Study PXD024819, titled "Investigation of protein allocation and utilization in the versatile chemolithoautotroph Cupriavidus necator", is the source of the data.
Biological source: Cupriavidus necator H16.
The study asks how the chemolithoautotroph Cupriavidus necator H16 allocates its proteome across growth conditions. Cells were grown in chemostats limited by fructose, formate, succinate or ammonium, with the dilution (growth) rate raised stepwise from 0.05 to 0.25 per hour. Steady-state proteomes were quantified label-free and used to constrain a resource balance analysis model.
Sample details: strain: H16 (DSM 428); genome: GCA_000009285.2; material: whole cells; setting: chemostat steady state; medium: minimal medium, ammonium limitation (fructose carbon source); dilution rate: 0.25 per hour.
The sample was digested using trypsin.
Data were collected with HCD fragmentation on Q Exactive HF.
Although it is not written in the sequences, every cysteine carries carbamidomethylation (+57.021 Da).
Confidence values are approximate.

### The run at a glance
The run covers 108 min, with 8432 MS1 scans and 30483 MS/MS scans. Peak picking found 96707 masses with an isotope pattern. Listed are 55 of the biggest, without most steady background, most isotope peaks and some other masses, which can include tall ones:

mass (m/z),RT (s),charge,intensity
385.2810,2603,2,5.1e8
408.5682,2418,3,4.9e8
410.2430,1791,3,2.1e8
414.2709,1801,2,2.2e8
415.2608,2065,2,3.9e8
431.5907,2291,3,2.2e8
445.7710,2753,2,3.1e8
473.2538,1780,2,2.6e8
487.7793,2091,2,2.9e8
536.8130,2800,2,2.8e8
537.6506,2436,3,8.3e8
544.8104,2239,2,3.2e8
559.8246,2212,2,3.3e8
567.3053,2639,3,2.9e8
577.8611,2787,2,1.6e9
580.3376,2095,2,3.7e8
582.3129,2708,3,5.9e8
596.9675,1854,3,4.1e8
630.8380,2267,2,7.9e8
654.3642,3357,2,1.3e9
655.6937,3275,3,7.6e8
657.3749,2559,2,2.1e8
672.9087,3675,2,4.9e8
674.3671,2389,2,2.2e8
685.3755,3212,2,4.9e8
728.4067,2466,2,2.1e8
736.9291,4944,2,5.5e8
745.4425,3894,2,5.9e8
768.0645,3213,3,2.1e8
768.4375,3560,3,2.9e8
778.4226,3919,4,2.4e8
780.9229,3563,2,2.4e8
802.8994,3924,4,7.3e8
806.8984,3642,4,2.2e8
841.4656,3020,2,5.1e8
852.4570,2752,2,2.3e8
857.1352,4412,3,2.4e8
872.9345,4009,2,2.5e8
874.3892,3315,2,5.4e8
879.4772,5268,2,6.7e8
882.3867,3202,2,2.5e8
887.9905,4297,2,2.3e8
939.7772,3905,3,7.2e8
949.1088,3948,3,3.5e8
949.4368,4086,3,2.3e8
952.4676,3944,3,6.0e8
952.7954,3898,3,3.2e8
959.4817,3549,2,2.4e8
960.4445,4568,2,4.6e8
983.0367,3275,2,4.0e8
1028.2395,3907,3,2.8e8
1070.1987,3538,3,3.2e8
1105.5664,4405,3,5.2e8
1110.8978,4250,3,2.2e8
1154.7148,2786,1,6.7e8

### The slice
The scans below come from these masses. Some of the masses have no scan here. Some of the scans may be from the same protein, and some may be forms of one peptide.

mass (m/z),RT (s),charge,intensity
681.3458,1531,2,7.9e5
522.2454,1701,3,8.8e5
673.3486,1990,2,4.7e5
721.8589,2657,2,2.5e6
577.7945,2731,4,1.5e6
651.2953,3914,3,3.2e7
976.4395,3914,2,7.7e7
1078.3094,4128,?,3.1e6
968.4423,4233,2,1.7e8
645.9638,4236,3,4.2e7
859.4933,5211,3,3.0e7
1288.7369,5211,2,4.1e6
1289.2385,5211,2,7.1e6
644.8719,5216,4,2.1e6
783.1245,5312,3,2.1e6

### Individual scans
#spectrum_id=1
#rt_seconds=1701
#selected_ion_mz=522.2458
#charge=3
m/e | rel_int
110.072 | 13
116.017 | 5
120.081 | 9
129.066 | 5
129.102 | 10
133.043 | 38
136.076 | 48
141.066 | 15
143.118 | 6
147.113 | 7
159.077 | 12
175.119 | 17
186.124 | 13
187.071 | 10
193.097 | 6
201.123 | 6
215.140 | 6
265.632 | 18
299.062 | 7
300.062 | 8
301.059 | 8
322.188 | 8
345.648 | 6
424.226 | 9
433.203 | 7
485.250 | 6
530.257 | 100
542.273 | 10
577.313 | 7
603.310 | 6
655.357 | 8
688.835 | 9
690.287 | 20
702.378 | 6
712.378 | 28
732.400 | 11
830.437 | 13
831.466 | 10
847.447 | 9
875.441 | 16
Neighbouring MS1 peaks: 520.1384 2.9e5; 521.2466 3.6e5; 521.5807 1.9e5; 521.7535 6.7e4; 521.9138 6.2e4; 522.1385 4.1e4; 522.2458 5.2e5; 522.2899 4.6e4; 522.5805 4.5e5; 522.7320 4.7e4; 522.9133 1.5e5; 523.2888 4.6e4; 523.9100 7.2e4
Interpretation: IAHYGIGYCPEER (firm)
Assignments:
| m/z | ion |
|---|---|
| 175.119 | y1+ |
| 433.203 | y3+ |
| 530.257 | y4+ |
| 265.632 | y4++ |
| 690.287 | y5+ |
| 345.648 | y5++ |
| 322.188 | b3+ |
| 485.250 | b4+ |
| 542.273 | b5+ |
| 655.357 | b6+ |
| 712.378 | b7+ |
| 875.441 | b8+ |
| 847.447 | a8+ |
| 110.072 | imm. H |
| 133.043 | imm. C(cam) |
| 136.076 | imm. Y |

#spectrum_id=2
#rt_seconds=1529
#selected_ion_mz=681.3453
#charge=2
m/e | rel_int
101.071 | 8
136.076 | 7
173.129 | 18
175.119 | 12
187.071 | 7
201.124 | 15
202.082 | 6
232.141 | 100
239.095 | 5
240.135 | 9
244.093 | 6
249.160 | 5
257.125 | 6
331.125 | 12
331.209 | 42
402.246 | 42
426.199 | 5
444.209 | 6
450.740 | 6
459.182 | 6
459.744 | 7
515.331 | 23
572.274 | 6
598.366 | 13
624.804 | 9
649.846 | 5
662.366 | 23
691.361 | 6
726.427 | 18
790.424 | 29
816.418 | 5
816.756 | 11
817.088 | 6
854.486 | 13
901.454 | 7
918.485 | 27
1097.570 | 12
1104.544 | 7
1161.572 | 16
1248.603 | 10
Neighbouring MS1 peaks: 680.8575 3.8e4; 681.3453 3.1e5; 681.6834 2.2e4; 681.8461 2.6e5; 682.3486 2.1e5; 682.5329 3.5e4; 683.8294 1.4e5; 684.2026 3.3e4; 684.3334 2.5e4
Interpretation: LSGGEQQM[Oxidation]LAVGR (firm)
Assignments:
| m/z | ion |
|---|---|
| 175.119 | y1+ |
| 232.141 | y2+ |
| 331.209 | y3+ |
| 402.246 | y4+ |
| 515.331 | y5+ |
| 662.366 | y6+ |
| 790.424 | y7+ |
| 918.485 | y8+ |
| 459.744 | y8++ |
| 1104.544 | y10+ |
| 1161.572 | y11+ |
| 1248.603 | y12+ |
| 624.804 | y12++ |
| 201.124 | b2+ |
| 444.209 | b5+ |
| 598.366 | y6-CH4SO+ |
| 726.427 | y7-CH4SO+ |
| 854.486 | y8-CH4SO+ |
| 901.454 | y8-NH3+ |
| 1097.570 | y11-CH4SO+ |
| 240.135 | b3-H2O+ |
| 426.199 | b5-H2O+ |
| 173.129 | a2+ |
| 187.071 | int(GE) |
| 202.082 | int(SGG) |
| 244.093 | int(GGE) |
| 257.125 | int(QQ) |
| 331.125 | int(SGGE) |
| 101.071 | imm. Q |

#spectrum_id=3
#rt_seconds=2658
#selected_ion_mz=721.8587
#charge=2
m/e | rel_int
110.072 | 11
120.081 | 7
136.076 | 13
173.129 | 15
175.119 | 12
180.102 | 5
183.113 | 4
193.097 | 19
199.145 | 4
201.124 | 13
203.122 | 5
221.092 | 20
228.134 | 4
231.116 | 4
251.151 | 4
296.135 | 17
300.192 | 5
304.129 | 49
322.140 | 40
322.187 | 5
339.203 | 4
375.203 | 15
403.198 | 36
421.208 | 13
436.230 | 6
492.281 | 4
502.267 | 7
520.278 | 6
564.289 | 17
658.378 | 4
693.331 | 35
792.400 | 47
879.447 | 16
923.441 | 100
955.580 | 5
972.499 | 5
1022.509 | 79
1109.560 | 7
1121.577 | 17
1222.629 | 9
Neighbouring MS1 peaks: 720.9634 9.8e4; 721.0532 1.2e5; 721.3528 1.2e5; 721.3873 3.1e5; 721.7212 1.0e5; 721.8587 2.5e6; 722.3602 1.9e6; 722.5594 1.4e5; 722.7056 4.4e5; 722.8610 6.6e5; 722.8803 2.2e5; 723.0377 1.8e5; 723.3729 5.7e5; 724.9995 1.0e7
Interpretation: GYTVVMVEQNFR (firm)
Assignments:
| m/z | ion |
|---|---|
| 175.119 | y1+ |
| 322.187 | y2+ |
| 436.230 | y3+ |
| 564.289 | y4+ |
| 693.331 | y5+ |
| 792.400 | y6+ |
| 923.441 | y7+ |
| 1022.509 | y8+ |
| 1121.577 | y9+ |
| 1222.629 | y10+ |
| 221.092 | b2+ |
| 322.140 | b3+ |
| 421.208 | b4+ |
| 520.278 | b5+ |
| 304.129 | b3-H2O+ |
| 403.198 | b4-H2O+ |
| 502.267 | b5-H2O+ |
| 193.097 | a2+ |
| 492.281 | a5+ |
| 173.129 | int(TV-CO) |
| 183.113 | int(TV-H2O) |
| 199.145 | int(VV) |
| 201.124 | int(TV) |
| 203.122 | int(VM-CO) |
| 231.116 | int(VM) |
| 300.192 | int(TVV) |
| 120.081 | imm. F |
| 136.076 | imm. Y |

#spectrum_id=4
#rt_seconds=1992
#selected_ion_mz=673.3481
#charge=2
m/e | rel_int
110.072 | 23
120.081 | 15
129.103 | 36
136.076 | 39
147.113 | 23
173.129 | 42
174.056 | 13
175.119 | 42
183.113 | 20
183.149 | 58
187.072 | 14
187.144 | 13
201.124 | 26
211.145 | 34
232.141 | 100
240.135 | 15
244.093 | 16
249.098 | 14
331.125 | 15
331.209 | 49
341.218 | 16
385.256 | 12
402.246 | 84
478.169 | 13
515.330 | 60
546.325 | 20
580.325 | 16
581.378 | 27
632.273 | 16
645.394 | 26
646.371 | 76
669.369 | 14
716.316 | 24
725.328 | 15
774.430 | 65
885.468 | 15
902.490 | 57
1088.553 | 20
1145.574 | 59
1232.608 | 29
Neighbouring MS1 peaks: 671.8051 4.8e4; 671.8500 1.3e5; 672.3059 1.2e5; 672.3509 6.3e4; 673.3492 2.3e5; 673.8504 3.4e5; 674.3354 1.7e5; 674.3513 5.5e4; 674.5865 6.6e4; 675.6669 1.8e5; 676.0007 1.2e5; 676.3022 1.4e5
Against scan 2, the neutral mass is about 15.99 Da lighter. The peaks in common include scan 2's b2+, y1+, y2+, y3+, y4+ and y5+. Shifted by that mass: scan 2's y6+ to 646.371, y7+ to 774.430, y8+ to 902.490, y10+ to 1088.553, y11+ to 1145.574.
Interpretation: LSGGEQQMLAVGR (firm)
Assignments:
| m/z | ion |
|---|---|
| 175.119 | y1+ |
| 232.141 | y2+ |
| 331.209 | y3+ |
| 402.246 | y4+ |
| 515.330 | y5+ |
| 646.371 | y6+ |
| 774.430 | y7+ |
| 902.490 | y8+ |
| 1088.553 | y10+ |
| 1145.574 | y11+ |
| 1232.608 | y12+ |
| 201.124 | b2+ |
| 885.468 | y8-NH3+ |
| 183.113 | b2-H2O+ |
| 240.135 | b3-H2O+ |
| 173.129 | a2+ |
| 187.072 | int(GE) |
| 244.093 | int(GGE) |
| 331.125 | int(SGGE) |
| 341.218 | int(LAVG) |

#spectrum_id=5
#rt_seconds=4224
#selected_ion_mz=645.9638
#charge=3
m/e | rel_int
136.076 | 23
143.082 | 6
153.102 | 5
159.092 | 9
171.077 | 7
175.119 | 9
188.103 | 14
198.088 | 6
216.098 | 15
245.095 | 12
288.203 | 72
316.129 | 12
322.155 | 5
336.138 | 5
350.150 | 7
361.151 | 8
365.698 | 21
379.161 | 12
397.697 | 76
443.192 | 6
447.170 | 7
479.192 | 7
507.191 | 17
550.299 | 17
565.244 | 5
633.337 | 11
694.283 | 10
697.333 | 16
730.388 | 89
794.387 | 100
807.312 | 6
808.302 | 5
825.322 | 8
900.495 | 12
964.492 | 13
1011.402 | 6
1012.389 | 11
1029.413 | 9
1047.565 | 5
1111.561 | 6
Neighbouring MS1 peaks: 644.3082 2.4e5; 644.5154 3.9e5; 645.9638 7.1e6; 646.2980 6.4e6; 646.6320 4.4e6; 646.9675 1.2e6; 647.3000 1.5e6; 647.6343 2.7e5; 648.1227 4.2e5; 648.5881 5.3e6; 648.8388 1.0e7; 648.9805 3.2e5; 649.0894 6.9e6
Interpretation: NTYWEMFGLPM[Oxidation]FDLR (firm)
Assignments:
| m/z | ion |
|---|---|
| 175.119 | y1+ |
| 288.203 | y2+ |
| 550.299 | y4+ |
| 697.333 | y5+ |
| 794.387 | y6+ |
| 397.697 | y6++ |
| 964.492 | y8+ |
| 1111.561 | y9+ |
| 216.098 | b2+ |
| 379.161 | b3+ |
| 565.244 | b4+ |
| 694.283 | b5+ |
| 825.322 | b6+ |
| 1029.413 | b8+ |
| 633.337 | y5-CH4SO+ |
| 730.388 | y6-CH4SO+ |
| 365.698 | y6-CH4SO++ |
| 900.495 | y8-CH4SO+ |
| 1047.565 | y9-CH4SO+ |
| 198.088 | b2-H2O+ |
| 361.151 | b3-H2O+ |
| 807.312 | b6-H2O+ |
| 808.302 | b6-NH3+ |
| 1011.402 | b8-H2O+ |
| 1012.389 | b8-NH3+ |
| 188.103 | a2+ |
| 245.095 | int(PM[Oxidation]) |
| 316.129 | int(WE) |
| 322.155 | int(YW-CO) |
| 336.138 | int(MFG) |
| 350.150 | int(YW) |
| 447.170 | int(WEM) |
| 479.192 | int(YWE) |
| 507.191 | int(PM[Oxidation]FD) |
| 136.076 | imm. Y |
| 159.092 | imm. W |

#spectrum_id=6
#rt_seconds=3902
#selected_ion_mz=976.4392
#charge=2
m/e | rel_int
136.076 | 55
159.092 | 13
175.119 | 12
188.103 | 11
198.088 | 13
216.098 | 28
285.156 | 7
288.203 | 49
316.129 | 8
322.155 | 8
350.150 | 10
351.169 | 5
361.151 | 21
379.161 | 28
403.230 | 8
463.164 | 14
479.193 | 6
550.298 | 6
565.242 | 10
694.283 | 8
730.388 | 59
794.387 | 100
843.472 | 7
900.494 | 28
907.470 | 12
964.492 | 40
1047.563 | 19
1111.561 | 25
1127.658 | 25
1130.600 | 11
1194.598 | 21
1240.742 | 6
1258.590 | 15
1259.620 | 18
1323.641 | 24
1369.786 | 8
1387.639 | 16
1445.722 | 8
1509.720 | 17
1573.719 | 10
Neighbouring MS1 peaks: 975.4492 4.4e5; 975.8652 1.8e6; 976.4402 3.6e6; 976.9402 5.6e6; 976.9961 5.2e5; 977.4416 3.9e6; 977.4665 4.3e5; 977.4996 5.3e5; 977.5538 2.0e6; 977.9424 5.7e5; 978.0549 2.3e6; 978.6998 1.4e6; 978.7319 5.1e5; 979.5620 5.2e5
Compared with scan 5, this peptide measures about 15.99 Da heavier. The peaks in common include scan 5's b4+, b5+, y1+, y2+, y4+, y6+, y8+ and y9+.
Interpretation: NTYWEM[Oxidation]FGLPM[Oxidation]FDLR (firm)
Assignments:
| m/z | ion |
|---|---|
| 175.119 | y1+ |
| 288.203 | y2+ |
| 403.230 | y3+ |
| 550.298 | y4+ |
| 794.387 | y6+ |
| 907.470 | y7+ |
| 964.492 | y8+ |
| 1111.561 | y9+ |
| 1258.590 | y10+ |
| 1387.639 | y11+ |
| 1573.719 | y12+ |
| 216.098 | b2+ |
| 379.161 | b3+ |
| 565.242 | b4+ |
| 694.283 | b5+ |
| 730.388 | y6-CH4SO+ |
| 843.472 | y7-CH4SO+ |
| 900.494 | y8-CH4SO+ |
| 1047.563 | y9-CH4SO+ |
| 1194.598 | y10-CH4SO+ |
| 1323.641 | y11-CH4SO+ |
| 1509.720 | y12-CH4SO+ |
| 198.088 | b2-H2O+ |
| 361.151 | b3-H2O+ |
| 188.103 | a2+ |
| 351.169 | a3+ |
| 316.129 | int(WE) |
| 322.155 | int(YW-CO) |
| 350.150 | int(YW) |
| 463.164 | int(WEM[Oxidation]) |
| 479.193 | int(YWE) |
| 136.076 | imm. Y |
| 159.092 | imm. W |

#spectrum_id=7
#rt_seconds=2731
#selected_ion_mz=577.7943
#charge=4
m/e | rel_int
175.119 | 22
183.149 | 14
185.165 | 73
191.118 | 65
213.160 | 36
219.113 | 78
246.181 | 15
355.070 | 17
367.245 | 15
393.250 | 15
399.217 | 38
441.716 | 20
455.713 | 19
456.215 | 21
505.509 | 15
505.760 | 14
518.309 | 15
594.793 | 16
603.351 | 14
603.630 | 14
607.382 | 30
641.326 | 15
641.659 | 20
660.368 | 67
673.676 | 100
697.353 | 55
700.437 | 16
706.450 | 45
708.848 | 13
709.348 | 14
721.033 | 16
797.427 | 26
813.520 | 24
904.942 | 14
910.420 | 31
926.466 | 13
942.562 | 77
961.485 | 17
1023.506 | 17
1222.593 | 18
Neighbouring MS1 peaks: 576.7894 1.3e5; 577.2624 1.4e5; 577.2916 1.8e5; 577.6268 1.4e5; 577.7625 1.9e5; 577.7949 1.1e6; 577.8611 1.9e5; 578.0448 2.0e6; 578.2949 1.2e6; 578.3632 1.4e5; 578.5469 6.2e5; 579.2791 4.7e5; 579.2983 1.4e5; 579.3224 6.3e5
Interpretation: FAAPLADRFYVMEHGSIVER (firm)
Assignments:
| m/z | ion |
|---|---|
| 175.119 | y1+ |
| 603.351 | y5+ |
| 660.368 | y6+ |
| 797.427 | y7+ |
| 399.217 | y7++ |
| 926.466 | y8+ |
| 904.942 | y15++ |
| 603.630 | y15+++ |
| 961.485 | y16++ |
| 641.326 | y16+++ |
| 673.676 | y17+++ |
| 505.509 | y17++++ |
| 697.353 | y18+++ |
| 721.033 | y19+++ |
| 219.113 | b2+ |
| 191.118 | a2+ |
| 185.165 | int(IV-CO) |
| 213.160 | int(IV) |
| 505.760 | y17++++ 13C |
| 641.659 | y16+++ 13C |

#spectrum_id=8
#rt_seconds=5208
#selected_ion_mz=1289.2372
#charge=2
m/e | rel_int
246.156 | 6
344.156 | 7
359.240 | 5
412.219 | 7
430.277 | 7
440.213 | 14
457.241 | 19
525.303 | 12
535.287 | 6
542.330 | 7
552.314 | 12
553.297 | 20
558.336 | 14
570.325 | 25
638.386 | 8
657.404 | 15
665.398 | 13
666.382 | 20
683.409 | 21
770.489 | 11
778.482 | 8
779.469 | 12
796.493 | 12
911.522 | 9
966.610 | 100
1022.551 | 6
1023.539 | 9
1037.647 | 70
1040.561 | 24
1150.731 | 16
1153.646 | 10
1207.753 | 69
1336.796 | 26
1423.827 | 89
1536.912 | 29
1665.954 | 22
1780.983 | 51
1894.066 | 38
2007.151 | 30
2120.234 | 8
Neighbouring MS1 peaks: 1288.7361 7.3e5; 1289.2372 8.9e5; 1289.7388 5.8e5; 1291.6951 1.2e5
Interpretation: TGANLLLLDEISEGLAPVIVQALAR as its M+1 isotope (firm)
Assignments:
| m/z | ion |
|---|---|
| 246.156 | y2+ |
| 359.240 | y3+ |
| 430.277 | y4+ |
| 558.336 | y5+ |
| 657.404 | y6+ |
| 770.489 | y7+ |
| 966.610 | y9+ |
| 1037.647 | y10+ |
| 1150.731 | y11+ |
| 1207.753 | y12+ |
| 1336.796 | y13+ |
| 1423.827 | y14+ |
| 1536.912 | y15+ |
| 1665.954 | y16+ |
| 1780.983 | y17+ |
| 1894.066 | y18+ |
| 2007.151 | y19+ |
| 2120.234 | y20+ |
| 344.156 | b4+ |
| 457.241 | b5+ |
| 570.325 | b6+ |
| 683.409 | b7+ |
| 796.493 | b8+ |
| 911.522 | b9+ |
| 1040.561 | b10+ |
| 1153.646 | b11+ |
| 440.213 | b5-NH3+ |
| 552.314 | b6-H2O+ |
| 553.297 | b6-NH3+ |
| 665.398 | b7-H2O+ |
| 666.382 | b7-NH3+ |
| 778.482 | b8-H2O+ |
| 779.469 | b8-NH3+ |
| 1022.551 | b10-H2O+ |
| 1023.539 | b10-NH3+ |
| 542.330 | a6+ |

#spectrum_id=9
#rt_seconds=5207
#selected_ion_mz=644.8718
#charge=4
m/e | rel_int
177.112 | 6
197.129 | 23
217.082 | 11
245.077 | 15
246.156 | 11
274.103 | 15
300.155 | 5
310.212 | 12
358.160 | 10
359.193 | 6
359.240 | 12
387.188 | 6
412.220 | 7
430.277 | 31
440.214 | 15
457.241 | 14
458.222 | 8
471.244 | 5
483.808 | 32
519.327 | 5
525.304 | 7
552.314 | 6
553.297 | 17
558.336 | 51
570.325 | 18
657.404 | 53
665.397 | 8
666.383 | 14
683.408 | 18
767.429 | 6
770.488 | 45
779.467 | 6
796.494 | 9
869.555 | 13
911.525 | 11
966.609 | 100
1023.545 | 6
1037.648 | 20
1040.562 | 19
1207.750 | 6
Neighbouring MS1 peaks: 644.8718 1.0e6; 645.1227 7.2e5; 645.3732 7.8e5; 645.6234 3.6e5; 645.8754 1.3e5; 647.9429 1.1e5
Interpretation: TGANLLLLDEISEGLAPVIVQALAR (firm)
Assignments:
| m/z | ion |
|---|---|
| 246.156 | y2+ |
| 359.240 | y3+ |
| 430.277 | y4+ |
| 558.336 | y5+ |
| 657.404 | y6+ |
| 770.488 | y7+ |
| 869.555 | y8+ |
| 966.609 | y9+ |
| 483.808 | y9++ |
| 1037.648 | y10+ |
| 519.327 | y10++ |
| 1207.750 | y12+ |
| 457.241 | b5+ |
| 570.325 | b6+ |
| 683.408 | b7+ |
| 796.494 | b8+ |
| 911.525 | b9+ |
| 1040.562 | b10+ |
| 440.214 | b5-NH3+ |
| 552.314 | b6-H2O+ |
| 553.297 | b6-NH3+ |
| 665.397 | b7-H2O+ |
| 666.383 | b7-NH3+ |
| 779.467 | b8-NH3+ |
| 197.129 | int(PV) |
| 217.082 | int(SE) |
| 245.077 | int(DE) |
| 274.103 | int(SEG) |
| 300.155 | int(EGL) |
| 310.212 | int(PVI) |
| 358.160 | int(LDE) |
| 387.188 | int(ISEG) |
| 471.244 | int(LLDE) |

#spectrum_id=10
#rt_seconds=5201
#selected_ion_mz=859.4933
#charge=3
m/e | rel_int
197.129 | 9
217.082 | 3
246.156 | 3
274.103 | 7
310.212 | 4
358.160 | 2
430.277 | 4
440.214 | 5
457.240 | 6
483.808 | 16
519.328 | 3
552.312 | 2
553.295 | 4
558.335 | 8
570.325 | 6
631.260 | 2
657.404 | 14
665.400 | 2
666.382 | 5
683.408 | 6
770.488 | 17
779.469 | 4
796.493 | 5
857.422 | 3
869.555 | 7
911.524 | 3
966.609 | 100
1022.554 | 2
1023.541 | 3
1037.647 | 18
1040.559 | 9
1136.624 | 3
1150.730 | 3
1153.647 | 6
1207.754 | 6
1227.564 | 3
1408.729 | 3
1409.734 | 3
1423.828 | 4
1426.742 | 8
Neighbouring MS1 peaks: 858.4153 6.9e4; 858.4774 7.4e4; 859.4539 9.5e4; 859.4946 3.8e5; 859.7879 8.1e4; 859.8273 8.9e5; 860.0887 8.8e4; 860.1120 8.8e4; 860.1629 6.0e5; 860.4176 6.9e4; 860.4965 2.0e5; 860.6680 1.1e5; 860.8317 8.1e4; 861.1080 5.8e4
Same neutral mass as scan 9, in a different charge state and at about the same time. The peaks in common include that scan's y6+, y7+, y8+, y9+, y9++, y10+, y10++ and y12+.
Interpretation: TGANLLLLDEISEGLAPVIVQALAR (firm)
Assignments:
| m/z | ion |
|---|---|
| 246.156 | y2+ |
| 430.277 | y4+ |
| 558.335 | y5+ |
| 657.404 | y6+ |
| 770.488 | y7+ |
| 869.555 | y8+ |
| 966.609 | y9+ |
| 483.808 | y9++ |
| 1037.647 | y10+ |
| 519.328 | y10++ |
| 1150.730 | y11+ |
| 1207.754 | y12+ |
| 1423.828 | y14+ |
| 457.240 | b5+ |
| 570.325 | b6+ |
| 683.408 | b7+ |
| 796.493 | b8+ |
| 911.524 | b9+ |
| 1040.559 | b10+ |
| 1153.647 | b11+ |
| 1426.742 | b14+ |
| 440.214 | b5-NH3+ |
| 552.312 | b6-H2O+ |
| 553.295 | b6-NH3+ |
| 665.400 | b7-H2O+ |
| 666.382 | b7-NH3+ |
| 779.469 | b8-NH3+ |
| 1022.554 | b10-H2O+ |
| 1023.541 | b10-NH3+ |
| 1136.624 | b11-NH3+ |
| 1408.729 | b14-H2O+ |
| 197.129 | int(PV) |
| 217.082 | int(SE) |
| 274.103 | int(SEG) |
| 310.212 | int(PVI) |
| 358.160 | int(LDE) |
| 1409.734 | b14-H2O+ 13C |

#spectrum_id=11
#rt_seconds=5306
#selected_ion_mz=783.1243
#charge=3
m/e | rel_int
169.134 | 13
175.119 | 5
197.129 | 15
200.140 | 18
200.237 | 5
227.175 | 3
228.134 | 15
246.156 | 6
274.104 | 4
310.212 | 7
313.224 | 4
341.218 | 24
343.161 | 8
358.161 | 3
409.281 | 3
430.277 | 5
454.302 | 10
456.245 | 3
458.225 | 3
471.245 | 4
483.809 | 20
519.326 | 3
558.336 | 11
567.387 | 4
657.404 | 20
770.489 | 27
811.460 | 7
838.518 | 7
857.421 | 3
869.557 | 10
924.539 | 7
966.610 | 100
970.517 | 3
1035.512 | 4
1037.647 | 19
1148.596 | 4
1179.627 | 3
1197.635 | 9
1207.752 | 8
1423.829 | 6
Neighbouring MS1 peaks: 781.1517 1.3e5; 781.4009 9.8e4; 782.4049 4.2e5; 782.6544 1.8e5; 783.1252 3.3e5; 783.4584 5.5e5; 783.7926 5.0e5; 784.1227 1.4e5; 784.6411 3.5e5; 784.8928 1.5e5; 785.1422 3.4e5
Against scan 10, the neutral mass is about 229.11 Da lighter. Recurring here: that scan's y7+, y8+, y9+, y9++, y10+, y10++, y12+ and y14+. Moved by the same mass: scan 10's b5+ to 228.134 (b2+ here), b6+ to 341.218 (b3+ here), b7+ to 454.302 (b4+ here), b8+ to 567.387 (b5+ here), b10+ to 811.460 (b7+ here).
Interpretation: NLLLLDEISEGLAPVIVQALAR (firm)
Assignments:
| m/z | ion |
|---|---|
| 175.119 | y1+ |
| 246.156 | y2+ |
| 430.277 | y4+ |
| 558.336 | y5+ |
| 657.404 | y6+ |
| 770.489 | y7+ |
| 869.557 | y8+ |
| 966.610 | y9+ |
| 483.809 | y9++ |
| 1037.647 | y10+ |
| 519.326 | y10++ |
| 1207.752 | y12+ |
| 1423.829 | y14+ |
| 228.134 | b2+ |
| 341.218 | b3+ |
| 454.302 | b4+ |
| 567.387 | b5+ |
| 811.460 | b7+ |
| 924.539 | b8+ |
| 1197.635 | b11+ |
| 1179.627 | b11-H2O+ |
| 200.140 | a2+ |
| 313.224 | a3+ |
| 169.134 | int(PV-CO) |
| 197.129 | int(PV) |
| 227.175 | int(LL) |
| 274.104 | int(SEG) |
| 310.212 | int(PVI) |
| 358.161 | int(LDE) |
| 409.281 | int(PVIV) |
| 471.245 | int(LLDE) |

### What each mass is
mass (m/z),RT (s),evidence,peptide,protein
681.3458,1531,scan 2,LSGGEQQM[Oxidation]LAVGR,ABC transporter ATP-binding protein (Q0K3X5)
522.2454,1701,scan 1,IAHYGIGYCPEER,ABC transporter ATP-binding protein (Q0K3X5)
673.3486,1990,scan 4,LSGGEQQMLAVGR,ABC transporter ATP-binding protein (Q0K3X5)
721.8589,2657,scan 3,GYTVVMVEQNFR,ABC transporter ATP-binding protein (Q0K3X5)
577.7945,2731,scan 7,FAAPLADRFYVMEHGSIVER,ABC transporter ATP-binding protein (Q0K3X5)
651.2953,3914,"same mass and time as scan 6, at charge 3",NTYWEM[Oxidation]FGLPM[Oxidation]FDLR,cbbS
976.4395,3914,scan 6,NTYWEM[Oxidation]FGLPM[Oxidation]FDLR,cbbS
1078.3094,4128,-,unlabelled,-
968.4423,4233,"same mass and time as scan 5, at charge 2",NTYWEMFGLPM[Oxidation]FDLR,cbbS
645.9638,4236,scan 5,NTYWEMFGLPM[Oxidation]FDLR,cbbS
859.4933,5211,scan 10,TGANLLLLDEISEGLAPVIVQALAR,ABC transporter ATP-binding protein (Q0K3X5)
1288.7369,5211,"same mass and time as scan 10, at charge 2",TGANLLLLDEISEGLAPVIVQALAR,ABC transporter ATP-binding protein (Q0K3X5)
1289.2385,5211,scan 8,TGANLLLLDEISEGLAPVIVQALAR as its M+1 isotope,ABC transporter ATP-binding protein (Q0K3X5)
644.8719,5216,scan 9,TGANLLLLDEISEGLAPVIVQALAR,ABC transporter ATP-binding protein (Q0K3X5)
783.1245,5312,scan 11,NLLLLDEISEGLAPVIVQALAR,ABC transporter ATP-binding protein (Q0K3X5)

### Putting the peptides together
- Scans 1, 2, 3, 4, 7, 8, 9, 10 and 11: 6 peptides of ABC transporter ATP-binding protein (H16_B0502, Q0K3X5). These scans cover residues 84-96, 146-158, 162-186 and 195-226 of its 245 residues.